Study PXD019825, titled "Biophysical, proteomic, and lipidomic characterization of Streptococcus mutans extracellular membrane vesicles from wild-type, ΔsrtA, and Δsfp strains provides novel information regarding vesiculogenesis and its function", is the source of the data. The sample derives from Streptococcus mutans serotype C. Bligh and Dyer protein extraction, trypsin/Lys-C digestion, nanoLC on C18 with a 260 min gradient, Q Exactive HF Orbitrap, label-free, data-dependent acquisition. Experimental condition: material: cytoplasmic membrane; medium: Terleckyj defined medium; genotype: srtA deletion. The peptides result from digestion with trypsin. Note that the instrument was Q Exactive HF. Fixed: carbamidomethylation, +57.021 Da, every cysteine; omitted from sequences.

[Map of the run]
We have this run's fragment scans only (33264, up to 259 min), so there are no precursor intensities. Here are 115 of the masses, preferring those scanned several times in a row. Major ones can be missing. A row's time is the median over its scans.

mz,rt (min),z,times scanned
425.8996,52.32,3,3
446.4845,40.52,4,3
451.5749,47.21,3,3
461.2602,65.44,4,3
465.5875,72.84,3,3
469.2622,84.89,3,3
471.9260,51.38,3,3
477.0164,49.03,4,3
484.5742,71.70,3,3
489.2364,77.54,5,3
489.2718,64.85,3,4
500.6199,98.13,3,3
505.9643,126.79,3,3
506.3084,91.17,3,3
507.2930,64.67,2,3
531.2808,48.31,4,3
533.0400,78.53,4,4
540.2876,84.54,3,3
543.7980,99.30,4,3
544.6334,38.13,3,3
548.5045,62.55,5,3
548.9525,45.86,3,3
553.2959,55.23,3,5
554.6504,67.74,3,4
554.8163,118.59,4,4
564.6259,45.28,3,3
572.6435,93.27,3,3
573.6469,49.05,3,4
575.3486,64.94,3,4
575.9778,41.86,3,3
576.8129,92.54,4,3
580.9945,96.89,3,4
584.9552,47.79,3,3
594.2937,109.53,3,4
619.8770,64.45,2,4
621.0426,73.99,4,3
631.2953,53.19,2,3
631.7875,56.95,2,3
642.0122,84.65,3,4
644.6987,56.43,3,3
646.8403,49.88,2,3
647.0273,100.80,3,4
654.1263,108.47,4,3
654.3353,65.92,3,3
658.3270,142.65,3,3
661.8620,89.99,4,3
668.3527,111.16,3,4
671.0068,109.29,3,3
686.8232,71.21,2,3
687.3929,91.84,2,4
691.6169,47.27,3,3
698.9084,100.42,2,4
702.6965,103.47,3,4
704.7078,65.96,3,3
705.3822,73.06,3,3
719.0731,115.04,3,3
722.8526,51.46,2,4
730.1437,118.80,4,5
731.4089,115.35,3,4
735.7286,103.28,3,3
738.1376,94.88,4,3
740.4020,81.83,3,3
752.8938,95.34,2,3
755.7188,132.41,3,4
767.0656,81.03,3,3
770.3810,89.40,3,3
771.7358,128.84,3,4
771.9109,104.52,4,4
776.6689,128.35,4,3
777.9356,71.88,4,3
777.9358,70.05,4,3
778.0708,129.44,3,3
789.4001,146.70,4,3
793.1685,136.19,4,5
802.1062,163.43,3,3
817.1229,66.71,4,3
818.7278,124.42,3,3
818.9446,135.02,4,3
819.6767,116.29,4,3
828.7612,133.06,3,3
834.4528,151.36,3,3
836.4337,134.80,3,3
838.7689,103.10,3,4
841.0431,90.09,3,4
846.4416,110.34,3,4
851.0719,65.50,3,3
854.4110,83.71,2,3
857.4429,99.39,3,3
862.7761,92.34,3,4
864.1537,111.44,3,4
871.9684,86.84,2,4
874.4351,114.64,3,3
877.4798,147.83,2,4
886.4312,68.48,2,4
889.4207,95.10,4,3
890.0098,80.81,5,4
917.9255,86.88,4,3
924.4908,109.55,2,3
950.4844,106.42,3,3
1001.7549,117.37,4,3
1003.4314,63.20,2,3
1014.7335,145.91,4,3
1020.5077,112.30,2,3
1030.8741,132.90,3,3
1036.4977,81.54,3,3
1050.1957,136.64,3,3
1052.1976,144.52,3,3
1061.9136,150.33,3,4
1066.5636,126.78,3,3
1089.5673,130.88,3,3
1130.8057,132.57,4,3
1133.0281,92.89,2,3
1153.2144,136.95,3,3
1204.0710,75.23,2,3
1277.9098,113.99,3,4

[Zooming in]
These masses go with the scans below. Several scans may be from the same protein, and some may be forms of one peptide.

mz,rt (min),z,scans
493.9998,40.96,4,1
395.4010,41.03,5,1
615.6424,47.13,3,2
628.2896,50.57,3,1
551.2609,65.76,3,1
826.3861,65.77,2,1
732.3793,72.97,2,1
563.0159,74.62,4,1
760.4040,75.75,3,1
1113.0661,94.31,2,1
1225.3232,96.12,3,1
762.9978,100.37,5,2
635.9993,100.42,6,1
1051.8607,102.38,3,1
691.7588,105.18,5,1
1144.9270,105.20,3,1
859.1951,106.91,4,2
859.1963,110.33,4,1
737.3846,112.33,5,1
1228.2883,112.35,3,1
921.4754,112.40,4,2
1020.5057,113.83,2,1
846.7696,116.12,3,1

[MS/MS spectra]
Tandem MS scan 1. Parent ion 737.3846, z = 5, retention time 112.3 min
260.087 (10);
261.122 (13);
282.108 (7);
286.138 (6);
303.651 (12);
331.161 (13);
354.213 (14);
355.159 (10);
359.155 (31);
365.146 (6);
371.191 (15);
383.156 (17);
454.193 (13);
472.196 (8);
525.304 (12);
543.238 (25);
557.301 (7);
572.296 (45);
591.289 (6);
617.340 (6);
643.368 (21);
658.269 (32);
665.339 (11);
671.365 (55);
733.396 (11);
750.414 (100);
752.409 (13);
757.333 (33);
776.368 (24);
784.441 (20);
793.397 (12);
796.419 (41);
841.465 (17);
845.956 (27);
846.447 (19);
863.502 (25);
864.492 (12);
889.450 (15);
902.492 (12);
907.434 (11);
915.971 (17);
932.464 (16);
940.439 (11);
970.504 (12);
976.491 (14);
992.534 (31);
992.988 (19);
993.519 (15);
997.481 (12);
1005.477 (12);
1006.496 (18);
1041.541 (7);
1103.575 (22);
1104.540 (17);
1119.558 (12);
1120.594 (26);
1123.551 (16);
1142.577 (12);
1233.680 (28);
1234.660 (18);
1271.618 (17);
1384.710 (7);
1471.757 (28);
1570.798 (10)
Interpretation: DPSTAADVFSLPHDQLGQLVDSGVIQEIPQKYSK
How sure: very likely, 90%
Protein: Maltose/maltodextrin ABC transporter, sugar-binding protein MalX (malX, Q8DT28)
Matched peaks:
- int. DSG, 260.087
- b3-18, 282.108
- int. PST, 286.138
- int. STAA, 331.161
- int. PQK, 354.213
- int. TAAD, 359.155
- int. IQE, 371.191
- b4-18, 383.156
- b5-18, 454.193
- b5, 472.196
- y4, 525.304
- b6, 543.238
- int. PHDQL, 591.289
- y10^2, 617.340
- b7, 658.269
- y6-17, 733.396
- y6, 750.414
- b8, 757.333
- y14^2, 796.419
- y15^2, 845.956
- y7, 863.502
- y16^2, 902.492
- b18^2, 940.439
- y8, 992.534
- y9-17, 1103.575
- b11, 1104.540
- y9, 1120.594
- y10, 1233.680
- y28^2, 1570.798
Likely co-fragmented peptide: RLGMNVLGYDPYVSIETAWNISSHVK (4+), giving y5 557.301, b5 572.296, b6 671.365, b7 784.441, b8 841.465, y8 970.504, y9 1041.541, b10 1119.558, y12 1384.710, y13 1471.757

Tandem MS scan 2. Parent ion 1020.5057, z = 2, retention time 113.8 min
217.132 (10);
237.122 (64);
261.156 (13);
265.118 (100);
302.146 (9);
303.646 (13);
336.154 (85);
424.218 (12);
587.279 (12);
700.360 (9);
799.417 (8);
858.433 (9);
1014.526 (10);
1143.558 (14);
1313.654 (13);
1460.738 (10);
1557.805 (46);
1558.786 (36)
Interpretation: TYAFPFGIESQVLYYNK
How sure: near certain, 99%
Protein: Maltose/maltodextrin ABC transporter, sugar-binding protein MalX (malX, Q8DT28)
Matched peaks:
- a2, 237.122
- y2, 261.156
- b2, 265.118
- int. PFG, 302.146
- b3, 336.154
- y3, 424.218
- y4, 587.279
- y5, 700.360
- y8, 1014.526
- y9, 1143.558
- y11, 1313.654
- y12, 1460.738
- y13, 1557.805

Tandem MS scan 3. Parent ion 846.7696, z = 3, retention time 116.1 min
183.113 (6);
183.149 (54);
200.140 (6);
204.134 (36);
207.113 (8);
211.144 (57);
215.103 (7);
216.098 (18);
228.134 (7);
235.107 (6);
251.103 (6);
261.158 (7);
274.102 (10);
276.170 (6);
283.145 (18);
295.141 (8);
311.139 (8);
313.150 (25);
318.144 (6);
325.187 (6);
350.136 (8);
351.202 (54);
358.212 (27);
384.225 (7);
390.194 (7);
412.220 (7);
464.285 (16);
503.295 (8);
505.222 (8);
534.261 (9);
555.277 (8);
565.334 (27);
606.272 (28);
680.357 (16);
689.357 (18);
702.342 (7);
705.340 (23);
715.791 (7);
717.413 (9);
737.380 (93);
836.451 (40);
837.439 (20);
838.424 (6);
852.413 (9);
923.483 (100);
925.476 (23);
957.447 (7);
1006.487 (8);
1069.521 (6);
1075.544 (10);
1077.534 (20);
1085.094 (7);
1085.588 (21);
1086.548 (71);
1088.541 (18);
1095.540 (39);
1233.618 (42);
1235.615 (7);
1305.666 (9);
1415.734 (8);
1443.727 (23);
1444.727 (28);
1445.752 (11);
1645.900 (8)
Interpretation: FKQVN(+0.98)AYATAPLFYSVGDTLFGK
How sure: very likely, 90%
Protein: Maltose/maltodextrin ABC transporter, sugar-binding protein MalX (malX, Q8DT28)
Matched peaks:
- int. PL-28, 183.149
- int. QV-28, 200.140
- y2, 204.134
- int. AY-28, 207.113
- int. PL, 211.144
- int. VN(+0.98), 215.103
- int. QV, 228.134
- int. AY, 235.107
- int. YS, 251.103
- int. LF, 261.158
- int. GDT, 274.102
- b2, 276.170
- int. FY-28, 283.145
- int. FY, 311.139
- int. N(+0.98)AY, 350.136
- y3, 351.202
- int. PLF, 358.212
- y4, 464.285
- b4, 503.295
- y5, 565.334
- y6, 680.357
- b6, 689.357
- y7, 737.380
- y8, 836.451
- b7, 852.413
- y9, 923.483
- y17^2, 925.476
- b9-18, 1006.487
- y10-17, 1069.521
- b10-18, 1077.534
- y10, 1086.548
- b10, 1095.540
- y11, 1233.618
- b12, 1305.666
- y13, 1443.727
- y13 iso1, 1444.727

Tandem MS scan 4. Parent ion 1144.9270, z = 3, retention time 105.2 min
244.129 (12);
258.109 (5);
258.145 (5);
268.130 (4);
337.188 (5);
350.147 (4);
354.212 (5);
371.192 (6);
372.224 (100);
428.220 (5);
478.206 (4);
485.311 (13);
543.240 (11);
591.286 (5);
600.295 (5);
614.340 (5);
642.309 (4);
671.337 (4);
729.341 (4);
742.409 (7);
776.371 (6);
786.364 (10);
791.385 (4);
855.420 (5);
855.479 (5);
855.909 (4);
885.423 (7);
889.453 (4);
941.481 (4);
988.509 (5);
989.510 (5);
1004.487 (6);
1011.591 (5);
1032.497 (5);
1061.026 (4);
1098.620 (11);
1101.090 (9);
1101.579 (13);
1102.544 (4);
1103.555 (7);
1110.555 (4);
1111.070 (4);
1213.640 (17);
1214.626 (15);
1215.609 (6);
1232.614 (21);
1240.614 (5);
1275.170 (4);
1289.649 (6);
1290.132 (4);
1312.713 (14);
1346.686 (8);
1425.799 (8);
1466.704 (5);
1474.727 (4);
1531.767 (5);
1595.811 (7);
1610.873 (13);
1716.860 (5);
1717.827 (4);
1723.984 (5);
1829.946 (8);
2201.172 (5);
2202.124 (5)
Interpretation: KDPSTAADVFSLPHDQLGQLVDSGVIQEIPQK
How sure: near certain, 99%
Protein: Maltose/maltodextrin ABC transporter, sugar-binding protein MalX (malX, Q8DT28)
Matched peaks:
- b2, 244.129
- int. QE, 258.109
- y2-17, 258.145
- int. PHD, 350.147
- y3-18, 354.212
- int. IQE, 371.192
- y3, 372.224
- b4, 428.220
- int. PHDQ, 478.206
- y4, 485.311
- int. PSTAAD, 543.240
- int. PHDQL, 591.286
- b6, 600.295
- y5, 614.340
- b7, 671.337
- y6, 742.409
- b8, 786.364
- b15^2, 791.385
- b16^2, 855.420
- y7, 855.479
- b9, 885.423
- b19^2, 1004.487
- y9, 1011.591
- b10, 1032.497
- b20^2, 1061.026
- y10, 1098.620
- y20^2, 1101.090
- b21-18^2, 1101.579
- b21^2, 1110.555
- y11, 1213.640
- b12-18, 1214.626
- b12-17, 1215.609
- b12, 1232.614
- b25^2, 1289.649
- y12, 1312.713
- y13, 1425.799
- b14, 1466.704
- b28^2, 1474.727
- y15, 1610.873
- y16, 1723.984
- y20, 2201.172
- b21-18, 2202.124

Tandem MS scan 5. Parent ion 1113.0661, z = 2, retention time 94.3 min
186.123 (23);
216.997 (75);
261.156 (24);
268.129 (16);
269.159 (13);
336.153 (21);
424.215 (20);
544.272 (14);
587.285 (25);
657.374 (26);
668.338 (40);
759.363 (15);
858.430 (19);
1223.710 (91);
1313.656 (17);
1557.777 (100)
Against scan 2, this peptide measures about 185.12 Da heavier. Recurring here: that scan's y2, y3, y4, y11 and y13.
Interpretation: GKTYAFPFGIESQVLYYNK
How sure: very likely, 90%
Protein: Maltose/maltodextrin ABC transporter, sugar-binding protein MalX (malX, Q8DT28)
Matched peaks:
- b2, 186.123
- y2, 261.156
- b3-18, 269.159
- int. TYA, 336.153
- y3, 424.215
- int. PFGIE, 544.272
- y4, 587.285
- b6, 668.338
- y11, 1313.656
- y13, 1557.777

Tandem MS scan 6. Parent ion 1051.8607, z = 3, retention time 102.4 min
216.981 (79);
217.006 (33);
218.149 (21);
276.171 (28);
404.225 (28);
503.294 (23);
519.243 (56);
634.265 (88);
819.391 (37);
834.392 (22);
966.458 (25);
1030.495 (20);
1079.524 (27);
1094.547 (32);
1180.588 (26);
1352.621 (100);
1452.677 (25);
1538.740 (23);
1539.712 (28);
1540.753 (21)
Interpretation: FKQVNAYATAPLFYSVGDTLFGKN(+0.98)GEDAK with an M+1 precursor
How sure: very likely, 90%
Protein: Maltose/maltodextrin ABC transporter, sugar-binding protein MalX (malX, Q8DT28)
Matched peaks:
- y2, 218.149
- b2, 276.171
- b3, 404.225
- b4, 503.294
- y5, 519.243
- y6, 634.265
- y8, 819.391
- y9, 966.458
- y10, 1079.524
- b10, 1094.547
- y11, 1180.588
- y13, 1352.621
- y15, 1538.740

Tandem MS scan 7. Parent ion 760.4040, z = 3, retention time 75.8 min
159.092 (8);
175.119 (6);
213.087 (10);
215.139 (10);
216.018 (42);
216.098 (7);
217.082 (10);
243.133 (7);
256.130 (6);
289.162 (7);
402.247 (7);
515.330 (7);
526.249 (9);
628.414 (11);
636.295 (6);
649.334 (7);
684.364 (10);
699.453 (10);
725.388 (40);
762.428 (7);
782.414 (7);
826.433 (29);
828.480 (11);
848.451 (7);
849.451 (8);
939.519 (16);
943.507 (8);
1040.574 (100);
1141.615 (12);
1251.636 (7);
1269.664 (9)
Interpretation: LTQNNLPSAAQTPDEALIINR
How sure: near certain, 99%
Protein: Nucleoid-associated protein (IGS65_002840, A0AAX1K402)
Matched peaks:
- y1, 175.119
- int. PD, 213.087
- b2, 215.139
- int. PSA, 256.130
- y2, 289.162
- y3, 402.247
- y4, 515.330
- int. PDEAL, 526.249
- y5, 628.414
- b6, 684.364
- y6, 699.453
- y7, 828.480
- y8, 943.507
- y9, 1040.574
- y10, 1141.615
- y11, 1269.664

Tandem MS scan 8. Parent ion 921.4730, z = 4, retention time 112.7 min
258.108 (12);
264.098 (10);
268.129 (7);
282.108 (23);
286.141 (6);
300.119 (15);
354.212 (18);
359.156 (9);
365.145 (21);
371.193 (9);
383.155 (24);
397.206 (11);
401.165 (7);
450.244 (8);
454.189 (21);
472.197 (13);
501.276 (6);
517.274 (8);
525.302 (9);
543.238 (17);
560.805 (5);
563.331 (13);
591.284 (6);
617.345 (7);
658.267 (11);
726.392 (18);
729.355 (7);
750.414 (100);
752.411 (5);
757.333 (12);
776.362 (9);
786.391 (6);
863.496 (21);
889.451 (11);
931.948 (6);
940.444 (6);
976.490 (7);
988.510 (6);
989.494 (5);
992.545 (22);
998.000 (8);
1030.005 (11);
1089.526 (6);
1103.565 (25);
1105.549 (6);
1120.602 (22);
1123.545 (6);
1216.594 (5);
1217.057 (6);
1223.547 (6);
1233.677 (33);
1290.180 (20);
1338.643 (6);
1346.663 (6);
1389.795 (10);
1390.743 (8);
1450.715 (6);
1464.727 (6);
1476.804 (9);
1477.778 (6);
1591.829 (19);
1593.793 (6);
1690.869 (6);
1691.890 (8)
Same neutral mass as scan 1, at another charge and at about the same time. The peaks in common include that scan's b18^2, y4, y6, y7, y8, y9, y10 and y10^2.
Interpretation: DPSTAADVFSLPHDQLGQLVDSGVIQEIPQKYSK
How sure: near certain, 99%
Protein: Maltose/maltodextrin ABC transporter, sugar-binding protein MalX (malX, Q8DT28)
Matched peaks:
- int. QE, 258.108
- int. PST-18, 268.129
- b3-18, 282.108
- int. PST, 286.141
- b3, 300.119
- int. PQK, 354.212
- int. TAAD, 359.156
- int. IQE, 371.193
- b4-18, 383.155
- y3, 397.206
- b4, 401.165
- b5-18, 454.189
- b5, 472.197
- int. PQKY, 517.274
- y4, 525.302
- b6, 543.238
- y9^2, 560.805
- int. PHDQL, 591.284
- y10^2, 617.345
- b7, 658.267
- y6, 750.414
- b8, 757.333
- y7, 863.496
- b18^2, 940.444
- y8, 992.545
- y9-17, 1103.565
- y9, 1120.602
- b24-18^2, 1216.594
- y10, 1233.677
- y23^2, 1290.180
- b13, 1338.643
- y12, 1389.795
- y13, 1476.804
- y14, 1591.829
- y15, 1690.869

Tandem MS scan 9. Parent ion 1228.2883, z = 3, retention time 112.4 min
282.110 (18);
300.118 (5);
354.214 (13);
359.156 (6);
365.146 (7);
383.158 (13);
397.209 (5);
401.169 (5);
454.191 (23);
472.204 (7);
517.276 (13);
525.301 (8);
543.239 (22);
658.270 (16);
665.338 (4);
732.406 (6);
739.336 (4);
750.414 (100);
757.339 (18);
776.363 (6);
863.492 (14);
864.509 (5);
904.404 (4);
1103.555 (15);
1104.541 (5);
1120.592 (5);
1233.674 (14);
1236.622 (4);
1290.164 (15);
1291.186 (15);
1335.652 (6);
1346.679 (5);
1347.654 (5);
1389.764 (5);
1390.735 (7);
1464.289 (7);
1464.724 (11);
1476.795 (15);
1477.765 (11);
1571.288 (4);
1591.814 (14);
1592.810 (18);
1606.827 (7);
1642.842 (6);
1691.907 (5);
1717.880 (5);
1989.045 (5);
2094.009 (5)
Same neutral mass as scan 8, in a different charge state and at about the same time. Recurring here: scan 8's y4, y6, y7, y9, y10, y13, y14 and y23^2.
Interpretation: DPSTAADVFSLPHDQLGQLVDSGVIQEIPQKYSK
How sure: near certain, 99%
Protein: Maltose/maltodextrin ABC transporter, sugar-binding protein MalX (malX, Q8DT28)
Matched peaks:
- b3-18, 282.110
- b3, 300.118
- int. PQK, 354.214
- int. TAAD, 359.156
- b4-18, 383.158
- y3, 397.209
- b4, 401.169
- b5-18, 454.191
- b5, 472.204
- int. PQKY, 517.276
- y4, 525.301
- b6, 543.239
- b7, 658.270
- y6-18, 732.406
- b8-18, 739.336
- y6, 750.414
- b8, 757.339
- y7, 863.492
- b9, 904.404
- y9-17, 1103.555
- b11, 1104.541
- y9, 1120.592
- y10, 1233.674
- y23^2, 1290.164
- y12, 1389.764
- y13, 1476.795
- b30-17^2, 1571.288
- y14, 1591.814
- y14 iso1, 1592.810
- y18, 1989.045

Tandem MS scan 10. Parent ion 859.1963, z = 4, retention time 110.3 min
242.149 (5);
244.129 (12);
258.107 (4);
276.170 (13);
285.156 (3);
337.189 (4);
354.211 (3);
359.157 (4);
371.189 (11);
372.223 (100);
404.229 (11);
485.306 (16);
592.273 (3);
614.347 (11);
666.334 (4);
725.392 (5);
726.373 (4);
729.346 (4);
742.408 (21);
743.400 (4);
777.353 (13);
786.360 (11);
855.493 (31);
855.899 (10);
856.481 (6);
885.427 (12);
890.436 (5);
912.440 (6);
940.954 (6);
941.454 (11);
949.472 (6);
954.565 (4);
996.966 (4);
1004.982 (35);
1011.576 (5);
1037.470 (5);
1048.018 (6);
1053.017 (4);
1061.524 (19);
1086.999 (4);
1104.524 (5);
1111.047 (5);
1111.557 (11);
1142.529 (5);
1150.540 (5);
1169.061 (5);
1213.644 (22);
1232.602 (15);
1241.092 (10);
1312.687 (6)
Compared with scan 4, the neutral mass is about 1.00 Da heavier. Recurring here: scan 4's y3, y4, y5, y6, y7, y9, y11 and y12. Shifted by that mass, divided by the ion's charge: that scan's b16^2 to 855.899, b19^2 to 1004.982, b20^2 to 1061.524, b21^2 to 1111.047.
Interpretation: KDPSTAADVFSLPHDQ(+0.98)LGQLVDSGVIQEIPQK
How sure: very likely, 90%
Protein: Maltose/maltodextrin ABC transporter, sugar-binding protein MalX (malX, Q8DT28)
Matched peaks:
- int. QL, 242.149
- b2, 244.129
- int. QE, 258.107
- y3-18, 354.211
- int. TAAD, 359.157
- int. IQE, 371.189
- y3, 372.223
- y4, 485.306
- int. PHDQ(+0.98)L, 592.273
- y5, 614.347
- y6-17, 725.392
- y6, 742.408
- b8, 786.360
- y7, 855.493
- b16^2, 855.899
- b9, 885.427
- b17^2, 912.440
- b18^2, 940.954
- b18^2 iso1, 941.454
- y8, 954.565
- b19^2, 1004.982
- y9, 1011.576
- b20-17^2, 1053.017
- b20^2, 1061.524
- b21^2, 1111.047
- b21^2 iso1, 1111.557
- y11, 1213.644
- b12, 1232.602
- y12, 1312.687

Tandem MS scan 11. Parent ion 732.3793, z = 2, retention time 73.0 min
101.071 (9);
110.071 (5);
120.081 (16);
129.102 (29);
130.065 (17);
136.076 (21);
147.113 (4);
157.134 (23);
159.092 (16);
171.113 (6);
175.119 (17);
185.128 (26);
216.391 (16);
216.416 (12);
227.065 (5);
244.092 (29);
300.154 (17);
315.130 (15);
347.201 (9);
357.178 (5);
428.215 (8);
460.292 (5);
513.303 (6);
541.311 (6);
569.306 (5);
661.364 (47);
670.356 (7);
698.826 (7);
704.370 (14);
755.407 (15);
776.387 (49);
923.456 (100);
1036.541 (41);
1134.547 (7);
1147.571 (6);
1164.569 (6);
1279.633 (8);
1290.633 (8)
Interpretation: LADQLFDSNLTAR
How sure: near certain, 99%
Protein: Nucleoid-associated protein (IGS65_002840, A0AAX1K402)
Matched peaks:
- Imm-Q, 101.071
- Imm-F, 120.081
- a2, 157.134
- y1, 175.119
- b2, 185.128
- int. DQ, 244.092
- b3, 300.154
- int. ADQ, 315.130
- y3, 347.201
- int. DQL, 357.178
- b4, 428.215
- y4, 460.292
- y6, 661.364
- b6-18, 670.356
- y7, 776.387
- y8, 923.456
- y9, 1036.541
- y10-17, 1147.571
- y11, 1279.633

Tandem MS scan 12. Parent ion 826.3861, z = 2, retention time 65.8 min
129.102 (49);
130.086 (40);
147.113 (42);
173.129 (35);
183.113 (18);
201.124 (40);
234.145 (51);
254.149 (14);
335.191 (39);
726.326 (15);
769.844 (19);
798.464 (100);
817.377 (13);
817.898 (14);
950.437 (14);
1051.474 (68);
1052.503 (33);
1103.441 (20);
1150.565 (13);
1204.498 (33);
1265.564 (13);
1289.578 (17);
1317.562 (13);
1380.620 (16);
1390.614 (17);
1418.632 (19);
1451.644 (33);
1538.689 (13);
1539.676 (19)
Interpretation: LSADDVTSYETITSK with a sodium ion in place of a proton (+21.982 Da) (unlocalised)
How sure: very likely, 90%
Protein: Maltose/maltodextrin ABC transporter, sugar-binding protein MalX (malX, Q8DT28)
Matched peaks:
- y1-18, 129.102
- y1-17, 130.086
- y1, 147.113
- a2, 173.129
- b2-18, 183.113
- b2, 201.124
- y2, 234.145
- b3-18, 254.149
- y3, 335.191
- y13^2, 726.326
- y14^2, 769.844
- prec-18^2, 817.377
- y8, 950.437
- y9, 1051.474
- b10, 1103.441
- y10, 1150.565
- b11, 1204.498
- y11, 1265.564
- a12, 1289.578
- b12, 1317.562
- y12, 1380.620
- b13, 1418.632
- y13, 1451.644
- y14, 1538.689

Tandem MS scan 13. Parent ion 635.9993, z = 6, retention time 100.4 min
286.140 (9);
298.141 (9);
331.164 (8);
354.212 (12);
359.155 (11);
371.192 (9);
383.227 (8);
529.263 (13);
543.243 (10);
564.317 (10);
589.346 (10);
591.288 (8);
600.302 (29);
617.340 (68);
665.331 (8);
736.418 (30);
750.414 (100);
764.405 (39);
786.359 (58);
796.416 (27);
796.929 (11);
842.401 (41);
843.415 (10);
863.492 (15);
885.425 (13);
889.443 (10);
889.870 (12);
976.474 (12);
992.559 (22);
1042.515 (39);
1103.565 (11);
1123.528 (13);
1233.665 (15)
Relative to scan 1, the neutral mass is about 128.07 Da heavier. Recurring here: scan 1's y6, y7, y10, y10^2 and y14^2.
Interpretation: KDPSTAADVFSLPHDQLGQLVDSGVIQEIPQKYSK
How sure: very likely, 90%
Protein: Maltose/maltodextrin ABC transporter, sugar-binding protein MalX (malX, Q8DT28)
Matched peaks:
- int. PST, 286.140
- int. PQK, 354.212
- int. TAAD, 359.155
- int. IQE, 371.192
- b5, 529.263
- int. PHDQL, 591.288
- b6, 600.302
- y10^2, 617.340
- b13^2, 665.331
- y6, 750.414
- b8, 786.359
- y14^2, 796.416
- y7, 863.492
- b9, 885.425
- y8, 992.559
- y9-17, 1103.565
- y10, 1233.665

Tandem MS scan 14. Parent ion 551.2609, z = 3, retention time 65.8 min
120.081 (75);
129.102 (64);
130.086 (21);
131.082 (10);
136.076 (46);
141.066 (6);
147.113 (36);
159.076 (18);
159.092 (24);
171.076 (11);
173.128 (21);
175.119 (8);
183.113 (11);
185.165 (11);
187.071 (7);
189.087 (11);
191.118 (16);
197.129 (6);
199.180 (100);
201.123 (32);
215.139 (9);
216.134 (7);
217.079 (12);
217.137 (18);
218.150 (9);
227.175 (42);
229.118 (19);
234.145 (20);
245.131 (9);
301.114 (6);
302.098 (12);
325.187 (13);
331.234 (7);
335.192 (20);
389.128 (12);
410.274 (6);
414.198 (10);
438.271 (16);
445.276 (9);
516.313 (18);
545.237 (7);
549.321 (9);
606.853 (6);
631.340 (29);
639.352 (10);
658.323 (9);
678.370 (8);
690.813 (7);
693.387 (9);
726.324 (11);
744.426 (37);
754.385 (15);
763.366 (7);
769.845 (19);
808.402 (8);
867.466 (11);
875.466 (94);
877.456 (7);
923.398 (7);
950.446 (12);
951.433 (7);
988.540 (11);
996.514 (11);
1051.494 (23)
Same neutral mass as scan 12, in a different charge state and at about the same time. The peaks in common include that scan's b2, y1, y2, y3, y8, y9, y13^2 and y14^2.
Interpretation: LSADDVTSYETITSK + a sodium ion in place of a proton (+21.982 Da) (site open)
How sure: very likely, 90%
Protein: Maltose/maltodextrin ABC transporter, sugar-binding protein MalX (malX, Q8DT28)
Matched peaks:
- y1-18, 129.102
- y1-17, 130.086
- Imm-Y, 136.076
- y1, 147.113
- y3-18^2, 159.092
- a2, 173.128
- b2-18, 183.113
- b2, 201.123
- y2-18, 216.134
- y2, 234.145
- int. ADD, 302.098
- y3, 335.192
- int. SADD, 389.128
- y5, 549.321
- y12^2, 690.813
- y13^2, 726.324
- y14^2, 769.845
- y8, 950.446
- y9, 1051.494

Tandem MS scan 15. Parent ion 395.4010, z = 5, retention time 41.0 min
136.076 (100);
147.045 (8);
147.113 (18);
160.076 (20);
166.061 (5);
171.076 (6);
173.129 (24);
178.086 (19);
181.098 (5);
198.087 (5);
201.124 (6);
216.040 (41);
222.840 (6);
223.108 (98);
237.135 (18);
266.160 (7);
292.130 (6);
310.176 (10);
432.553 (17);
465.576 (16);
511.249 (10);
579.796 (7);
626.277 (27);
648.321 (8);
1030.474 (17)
Interpretation: SYQSIVHKFEKDSNYK
How sure: near certain, 99%
Protein: Maltose/maltodextrin ABC transporter, sugar-binding protein MalX (malX, Q8DT28)
Matched peaks:
- Imm-Y, 136.076
- y1, 147.113
- int. SI-28, 173.129
- int. SI, 201.124
- a2, 223.108
- int. VH, 237.135
- int. HK, 266.160
- int. YQ, 292.130
- y2, 310.176
- y10^3, 432.553
- y11^3, 465.576
- y4, 511.249
- y9^2, 579.796
- y5, 626.277
- y10^2, 648.321
- y8, 1030.474

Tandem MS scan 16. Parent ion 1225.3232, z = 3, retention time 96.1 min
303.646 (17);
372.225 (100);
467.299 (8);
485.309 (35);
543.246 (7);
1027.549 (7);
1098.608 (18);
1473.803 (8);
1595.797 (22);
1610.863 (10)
Relative to scan 4, the neutral mass is about 241.19 Da heavier. Shared peaks include scan 4's y3, y10 and y15. Moved by the same mass: that scan's b2 to 485.309 (b4 here), b8 to 1027.549 (b10 here), b12 to 1473.803 (b14 here).
Interpretation: IKKDPSTAADVFSLPHDQLGQLVDSGVIQEIPQK
How sure: toss-up, 60%
Protein: Maltose/maltodextrin ABC transporter, sugar-binding protein MalX (malX, Q8DT28), if the peptide is right
Matched peaks:
- y3, 372.225
- b4-18, 467.299
- b4, 485.309
- b10, 1027.549
- y10, 1098.608
- b14, 1473.803
- y15, 1610.863

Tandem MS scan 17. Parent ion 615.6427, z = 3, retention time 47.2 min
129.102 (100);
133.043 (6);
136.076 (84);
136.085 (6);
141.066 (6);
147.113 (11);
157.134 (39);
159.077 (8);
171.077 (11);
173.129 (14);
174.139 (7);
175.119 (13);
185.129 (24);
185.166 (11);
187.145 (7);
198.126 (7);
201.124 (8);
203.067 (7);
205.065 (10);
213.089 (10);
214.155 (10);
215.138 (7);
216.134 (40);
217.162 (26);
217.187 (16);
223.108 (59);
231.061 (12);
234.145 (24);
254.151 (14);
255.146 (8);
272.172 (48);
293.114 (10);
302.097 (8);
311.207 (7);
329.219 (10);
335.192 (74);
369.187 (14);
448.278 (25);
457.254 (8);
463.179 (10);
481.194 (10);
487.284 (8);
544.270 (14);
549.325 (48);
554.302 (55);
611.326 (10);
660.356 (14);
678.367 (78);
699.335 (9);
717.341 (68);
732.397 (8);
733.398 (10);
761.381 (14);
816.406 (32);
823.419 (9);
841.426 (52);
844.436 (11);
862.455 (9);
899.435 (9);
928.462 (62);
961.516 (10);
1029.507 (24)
Compared with scan 14, this peptide measures about 193.15 Da heavier. Shared peaks include scan 14's y1, y2, y3 and y5.
Interpretation: SKLSADDVTSYETITSK
How sure: near certain, 99%
Protein: Maltose/maltodextrin ABC transporter, sugar-binding protein MalX (malX, Q8DT28)
Matched peaks:
- y1-18, 129.102
- Imm-Y, 136.076
- int. SA-18, 141.066
- y1, 147.113
- int. SA, 159.077
- int. LS-28, 173.129
- int. TI-28, 187.145
- b2-18, 198.126
- int. LS, 201.124
- int. DD-28, 203.067
- int. TI, 215.138
- b2, 216.134
- int. DD, 231.061
- y2, 234.145
- int. YE, 293.114
- int. ADD, 302.097
- b3-18, 311.207
- b3, 329.219
- y3, 335.192
- y4, 448.278
- int. TSYE, 481.194
- b5, 487.284
- y5, 549.325
- y6-18, 660.356
- y6, 678.367
- b7, 717.341
- b8, 816.406
- y7-18, 823.419
- y7, 841.426
- y8, 928.462
- y9, 1029.507

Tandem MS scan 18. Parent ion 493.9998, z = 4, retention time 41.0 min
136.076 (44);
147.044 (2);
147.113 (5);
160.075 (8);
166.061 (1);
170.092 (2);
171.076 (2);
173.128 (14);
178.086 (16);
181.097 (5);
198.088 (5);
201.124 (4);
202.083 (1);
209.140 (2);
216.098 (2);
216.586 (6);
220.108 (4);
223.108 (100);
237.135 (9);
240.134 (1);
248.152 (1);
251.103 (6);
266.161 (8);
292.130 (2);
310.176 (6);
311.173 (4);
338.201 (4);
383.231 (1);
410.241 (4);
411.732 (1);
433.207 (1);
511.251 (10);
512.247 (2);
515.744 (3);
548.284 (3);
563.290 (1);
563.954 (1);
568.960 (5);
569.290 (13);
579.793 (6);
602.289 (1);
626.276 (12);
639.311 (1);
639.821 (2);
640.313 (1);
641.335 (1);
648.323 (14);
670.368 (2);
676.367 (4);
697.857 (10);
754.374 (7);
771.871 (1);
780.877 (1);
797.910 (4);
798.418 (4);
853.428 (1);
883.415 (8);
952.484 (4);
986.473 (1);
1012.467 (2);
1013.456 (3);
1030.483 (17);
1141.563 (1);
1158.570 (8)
The same neutral mass as scan 15, at another charge and at about the same time. Shared peaks include that scan's y1, y2, y4, y5, y8, y9^2 and y10^2.
Interpretation: SYQSIVHKFEKDSNYK
How sure: near certain, 99%
Protein: Maltose/maltodextrin ABC transporter, sugar-binding protein MalX (malX, Q8DT28)
Matched peaks:
- Imm-Y, 136.076
- y1, 147.113
- int. SI-28, 173.128
- int. QS-18, 198.088
- int. SI, 201.124
- int. SN, 202.083
- int. VH-28, 209.140
- int. QS, 216.098
- a2, 223.108
- int. VH, 237.135
- b2, 251.103
- int. HK, 266.161
- int. YQ, 292.130
- y2, 310.176
- y7-18^2, 433.207
- y4, 511.251
- y8^2, 515.744
- y9^2, 579.793
- y5, 626.276
- y10-18^2, 639.311
- y10^2, 648.323
- y11^2, 697.857
- y6, 754.374
- y13^2, 797.910
- y13^2 iso1, 798.418
- y14-17^2, 853.428
- y7, 883.415
- y8-18, 1012.467
- y8-17, 1013.456
- y8, 1030.483
- y9, 1158.570

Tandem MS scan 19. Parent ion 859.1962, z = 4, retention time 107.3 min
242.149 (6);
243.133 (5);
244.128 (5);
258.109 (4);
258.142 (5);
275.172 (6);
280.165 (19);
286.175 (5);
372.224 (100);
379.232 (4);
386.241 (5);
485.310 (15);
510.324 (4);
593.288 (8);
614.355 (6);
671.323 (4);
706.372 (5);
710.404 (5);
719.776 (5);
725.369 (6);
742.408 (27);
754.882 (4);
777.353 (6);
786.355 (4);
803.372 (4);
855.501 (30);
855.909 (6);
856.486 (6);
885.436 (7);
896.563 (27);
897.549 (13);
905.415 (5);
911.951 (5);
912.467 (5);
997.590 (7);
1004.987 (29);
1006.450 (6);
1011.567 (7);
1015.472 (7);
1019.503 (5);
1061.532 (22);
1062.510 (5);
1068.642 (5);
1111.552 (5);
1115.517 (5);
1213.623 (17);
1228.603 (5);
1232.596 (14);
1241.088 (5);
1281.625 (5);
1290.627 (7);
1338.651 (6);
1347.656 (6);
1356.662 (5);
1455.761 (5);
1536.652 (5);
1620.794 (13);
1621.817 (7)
Interpretation: KDPSTAADVFSLPHDQLGQ(+0.98)LVDSGVIQEIPQK
How sure: toss-up, 50%
Not ruled out: KDPSTAADVFSLPHDQ(+0.98)LGQLVDSGVIQEIPQK [long shot, 35%]; KDPSTAADVFSLPHDQLGQLVDSGVIQEIPQK with an M+1 precursor [long shot, 5%]
Protein: Maltose/maltodextrin ABC transporter, sugar-binding protein MalX (malX, Q8DT28)
Matched peaks, taking the likeliest candidate:
- int. QL, 242.149
- int. Q(+0.98)L, 243.133
- b2, 244.128
- int. QE, 258.109
- y2-17, 258.142
- y2, 275.172
- y3, 372.224
- y4, 485.310
- y5, 614.355
- b7, 671.323
- y6-17, 725.369
- y6, 742.408
- b8, 786.355
- y7, 855.501
- b9, 885.436
- b17^2, 911.951
- b19^2, 1004.987
- y9, 1011.567
- b10-17, 1015.472
- b20^2, 1061.532
- y11, 1213.623
- b12, 1232.596
- b25-17^2, 1281.625

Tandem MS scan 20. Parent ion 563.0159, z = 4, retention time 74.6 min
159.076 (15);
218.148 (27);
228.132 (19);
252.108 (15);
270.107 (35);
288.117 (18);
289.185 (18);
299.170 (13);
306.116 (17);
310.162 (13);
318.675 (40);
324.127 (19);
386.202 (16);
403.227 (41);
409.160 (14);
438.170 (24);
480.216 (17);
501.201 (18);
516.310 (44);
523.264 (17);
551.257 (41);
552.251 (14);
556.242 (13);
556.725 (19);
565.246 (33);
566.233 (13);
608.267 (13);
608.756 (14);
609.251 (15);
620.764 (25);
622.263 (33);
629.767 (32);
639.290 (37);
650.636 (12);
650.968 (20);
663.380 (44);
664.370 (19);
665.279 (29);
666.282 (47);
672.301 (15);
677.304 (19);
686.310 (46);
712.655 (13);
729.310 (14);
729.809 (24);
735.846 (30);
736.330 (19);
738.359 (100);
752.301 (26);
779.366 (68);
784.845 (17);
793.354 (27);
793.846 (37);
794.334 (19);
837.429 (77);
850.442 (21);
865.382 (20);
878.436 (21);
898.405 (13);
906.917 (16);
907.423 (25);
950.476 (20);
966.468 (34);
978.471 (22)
Interpretation: no reliable match

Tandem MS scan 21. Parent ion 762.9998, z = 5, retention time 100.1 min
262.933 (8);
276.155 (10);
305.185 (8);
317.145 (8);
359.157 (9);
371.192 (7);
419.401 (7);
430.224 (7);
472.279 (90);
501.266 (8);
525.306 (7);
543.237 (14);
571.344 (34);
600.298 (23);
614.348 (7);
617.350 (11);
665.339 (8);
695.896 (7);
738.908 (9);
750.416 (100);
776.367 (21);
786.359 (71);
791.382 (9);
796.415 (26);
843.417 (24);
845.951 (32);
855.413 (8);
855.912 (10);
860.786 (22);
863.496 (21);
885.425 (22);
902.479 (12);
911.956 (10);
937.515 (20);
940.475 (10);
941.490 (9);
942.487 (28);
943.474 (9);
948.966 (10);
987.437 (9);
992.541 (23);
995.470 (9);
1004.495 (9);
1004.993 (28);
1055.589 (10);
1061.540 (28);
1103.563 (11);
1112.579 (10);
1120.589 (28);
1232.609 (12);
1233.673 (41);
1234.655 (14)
Same neutral mass as scan 13, in a different charge state and at about the same time. The peaks in common include that scan's b9, b13^2, y6, y7, y8, y10, y10^2 and y14^2.
Interpretation: KDPSTAADVFSLPHDQLGQLVDSGVIQEIPQKYSK
How sure: near certain, 99%
Protein: Maltose/maltodextrin ABC transporter, sugar-binding protein MalX (malX, Q8DT28)
Matched peaks:
- int. TAAD, 359.157
- int. IQE, 371.192
- y4, 525.306
- int. PSTAAD, 543.237
- b6, 600.298
- y10^2, 617.350
- b13^2, 665.339
- y13^2, 738.908
- y6, 750.416
- b8, 786.359
- b15^2, 791.382
- y14^2, 796.415
- y15^2, 845.951
- b16^2, 855.413
- b16^2 iso1, 855.912
- y7, 863.496
- b9, 885.425
- y16^2, 902.479
- b17^2, 911.956
- b18^2, 940.475
- y8, 992.541
- b19-18^2, 995.470
- b19^2, 1004.495
- y9-17, 1103.563
- y9, 1120.589
- b12, 1232.609
- y10, 1233.673

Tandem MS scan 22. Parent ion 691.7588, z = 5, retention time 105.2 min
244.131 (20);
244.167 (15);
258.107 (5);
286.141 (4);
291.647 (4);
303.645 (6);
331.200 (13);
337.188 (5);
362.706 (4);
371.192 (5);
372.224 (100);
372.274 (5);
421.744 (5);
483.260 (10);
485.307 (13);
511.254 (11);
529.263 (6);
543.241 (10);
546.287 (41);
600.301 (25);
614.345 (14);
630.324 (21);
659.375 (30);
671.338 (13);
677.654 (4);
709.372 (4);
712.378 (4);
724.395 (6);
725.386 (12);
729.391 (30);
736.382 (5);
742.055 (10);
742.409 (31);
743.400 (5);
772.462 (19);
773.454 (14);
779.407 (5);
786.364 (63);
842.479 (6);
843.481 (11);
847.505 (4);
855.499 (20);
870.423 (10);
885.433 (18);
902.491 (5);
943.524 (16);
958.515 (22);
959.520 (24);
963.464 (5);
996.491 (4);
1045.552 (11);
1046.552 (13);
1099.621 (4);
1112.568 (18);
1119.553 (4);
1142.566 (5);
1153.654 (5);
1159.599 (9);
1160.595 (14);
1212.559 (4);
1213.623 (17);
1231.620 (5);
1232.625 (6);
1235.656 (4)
Interpretation: KDPSTAADVFSLPHDQLGQLVDSGVIQEIPQK with a sodium ion in place of a proton (+21.982 Da) (unlocalised)
How sure: toss-up, 40%
Protein: Maltose/maltodextrin ABC transporter, sugar-binding protein MalX (malX, Q8DT28), if the peptide is right
Matched peaks:
- b2, 244.131
- int. QE, 258.107
- int. PST, 286.141
- b6-18^2, 291.647
- y6-18^2, 362.706
- int. IQE, 371.192
- y3, 372.224
- y4, 485.307
- b5-18, 511.254
- b5, 529.263
- int. PSTAAD, 543.241
- b6, 600.301
- y5, 614.345
- b7, 671.338
- y19^3, 709.372
- y6-18, 724.395
- y6-17, 725.386
- y6, 742.409
- y21^3, 779.407
- b8, 786.364
- y7, 855.499
- b9, 885.433
- b21-18^2, 1112.568
- b11, 1119.553
- y21-18^2, 1159.599
- y11, 1213.623
- b12, 1232.625

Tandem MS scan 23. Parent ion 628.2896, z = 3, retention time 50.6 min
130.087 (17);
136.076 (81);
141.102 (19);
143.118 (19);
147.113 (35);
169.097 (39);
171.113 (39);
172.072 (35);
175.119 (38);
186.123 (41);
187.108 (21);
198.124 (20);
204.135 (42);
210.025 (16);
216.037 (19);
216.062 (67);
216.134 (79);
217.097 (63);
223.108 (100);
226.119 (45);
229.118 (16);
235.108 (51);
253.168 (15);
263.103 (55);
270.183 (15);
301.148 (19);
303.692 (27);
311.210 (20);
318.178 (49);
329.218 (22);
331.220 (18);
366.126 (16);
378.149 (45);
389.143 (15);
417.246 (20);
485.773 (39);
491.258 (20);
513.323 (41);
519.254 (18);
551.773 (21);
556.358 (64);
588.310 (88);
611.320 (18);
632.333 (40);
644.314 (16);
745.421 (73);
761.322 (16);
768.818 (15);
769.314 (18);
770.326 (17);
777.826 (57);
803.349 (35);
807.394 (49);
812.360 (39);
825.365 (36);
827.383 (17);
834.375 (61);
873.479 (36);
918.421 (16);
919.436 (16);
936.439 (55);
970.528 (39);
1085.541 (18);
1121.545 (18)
Interpretation: none found

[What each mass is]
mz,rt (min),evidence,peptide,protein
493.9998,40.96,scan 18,SYQSIVHKFEKDSNYK,malX
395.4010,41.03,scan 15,SYQSIVHKFEKDSNYK,malX
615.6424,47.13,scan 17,SKLSADDVTSYETITSK,malX
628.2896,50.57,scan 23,unassigned,-
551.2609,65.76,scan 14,"LSADDVTSYETITSK, carrying a sodium ion in place of a proton (+21.982 Da) at an undetermined site",malX
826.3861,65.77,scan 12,"LSADDVTSYETITSK plus a sodium ion in place of a proton (+21.982 Da), site not determined",malX
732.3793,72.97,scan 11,LADQLFDSNLTAR,Nucleoid-associated protein (A0AAX1K402)
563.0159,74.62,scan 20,unassigned,-
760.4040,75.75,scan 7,LTQNNLPSAAQTPDEALIINR,Nucleoid-associated protein (A0AAX1K402)
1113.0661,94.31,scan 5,GKTYAFPFGIESQVLYYNK,malX
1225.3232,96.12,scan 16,IKKDPSTAADVFSLPHDQLGQLVDSGVIQEIPQK (uncertain),"malX, if the peptide is right"
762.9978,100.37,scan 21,KDPSTAADVFSLPHDQLGQLVDSGVIQEIPQKYSK,malX
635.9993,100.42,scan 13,KDPSTAADVFSLPHDQLGQLVDSGVIQEIPQKYSK,malX
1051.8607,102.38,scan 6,FKQVNAYATAPLFYSVGDTLFGKN(+0.98)GEDAK with an M+1 precursor,malX
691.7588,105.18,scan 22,"KDPSTAADVFSLPHDQLGQLVDSGVIQEIPQK and a sodium ion in place of a proton (+21.982 Da), position not fixed by the fragments (only a guess)","malX, if the peptide is right"
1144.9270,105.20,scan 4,KDPSTAADVFSLPHDQLGQLVDSGVIQEIPQK,malX
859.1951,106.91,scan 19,KDPSTAADVFSLPHDQLGQ(+0.98)LVDSGVIQEIPQK (modification uncertain),malX
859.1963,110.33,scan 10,KDPSTAADVFSLPHDQ(+0.98)LGQLVDSGVIQEIPQK,malX
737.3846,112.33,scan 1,DPSTAADVFSLPHDQLGQLVDSGVIQEIPQKYSK,malX
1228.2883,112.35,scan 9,DPSTAADVFSLPHDQLGQLVDSGVIQEIPQKYSK,malX
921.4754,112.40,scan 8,DPSTAADVFSLPHDQLGQLVDSGVIQEIPQKYSK,malX
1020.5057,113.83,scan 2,TYAFPFGIESQVLYYNK,malX
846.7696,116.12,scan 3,FKQVN(+0.98)AYATAPLFYSVGDTLFGK,malX

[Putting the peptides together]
- Scans 1, 2, 3, 4, 5, 6, 8, 9, 10, 12, 13, 14, 15, 17, 18, 19 and 21: 10 peptides of Maltose/maltodextrin ABC transporter, sugar-binding protein MalX (malX, Q8DT28). These scans cover residues 50-65, 82-116, 134-169 and 176-204 of its 415 residues. Scans 16 and 22 may belong here too.
- Scans 7 and 11: 2 peptides of Nucleoid-associated protein (IGS65_002840, A0AAX1K402). These scans cover residues 132-152 and 235-247 of its 325 residues.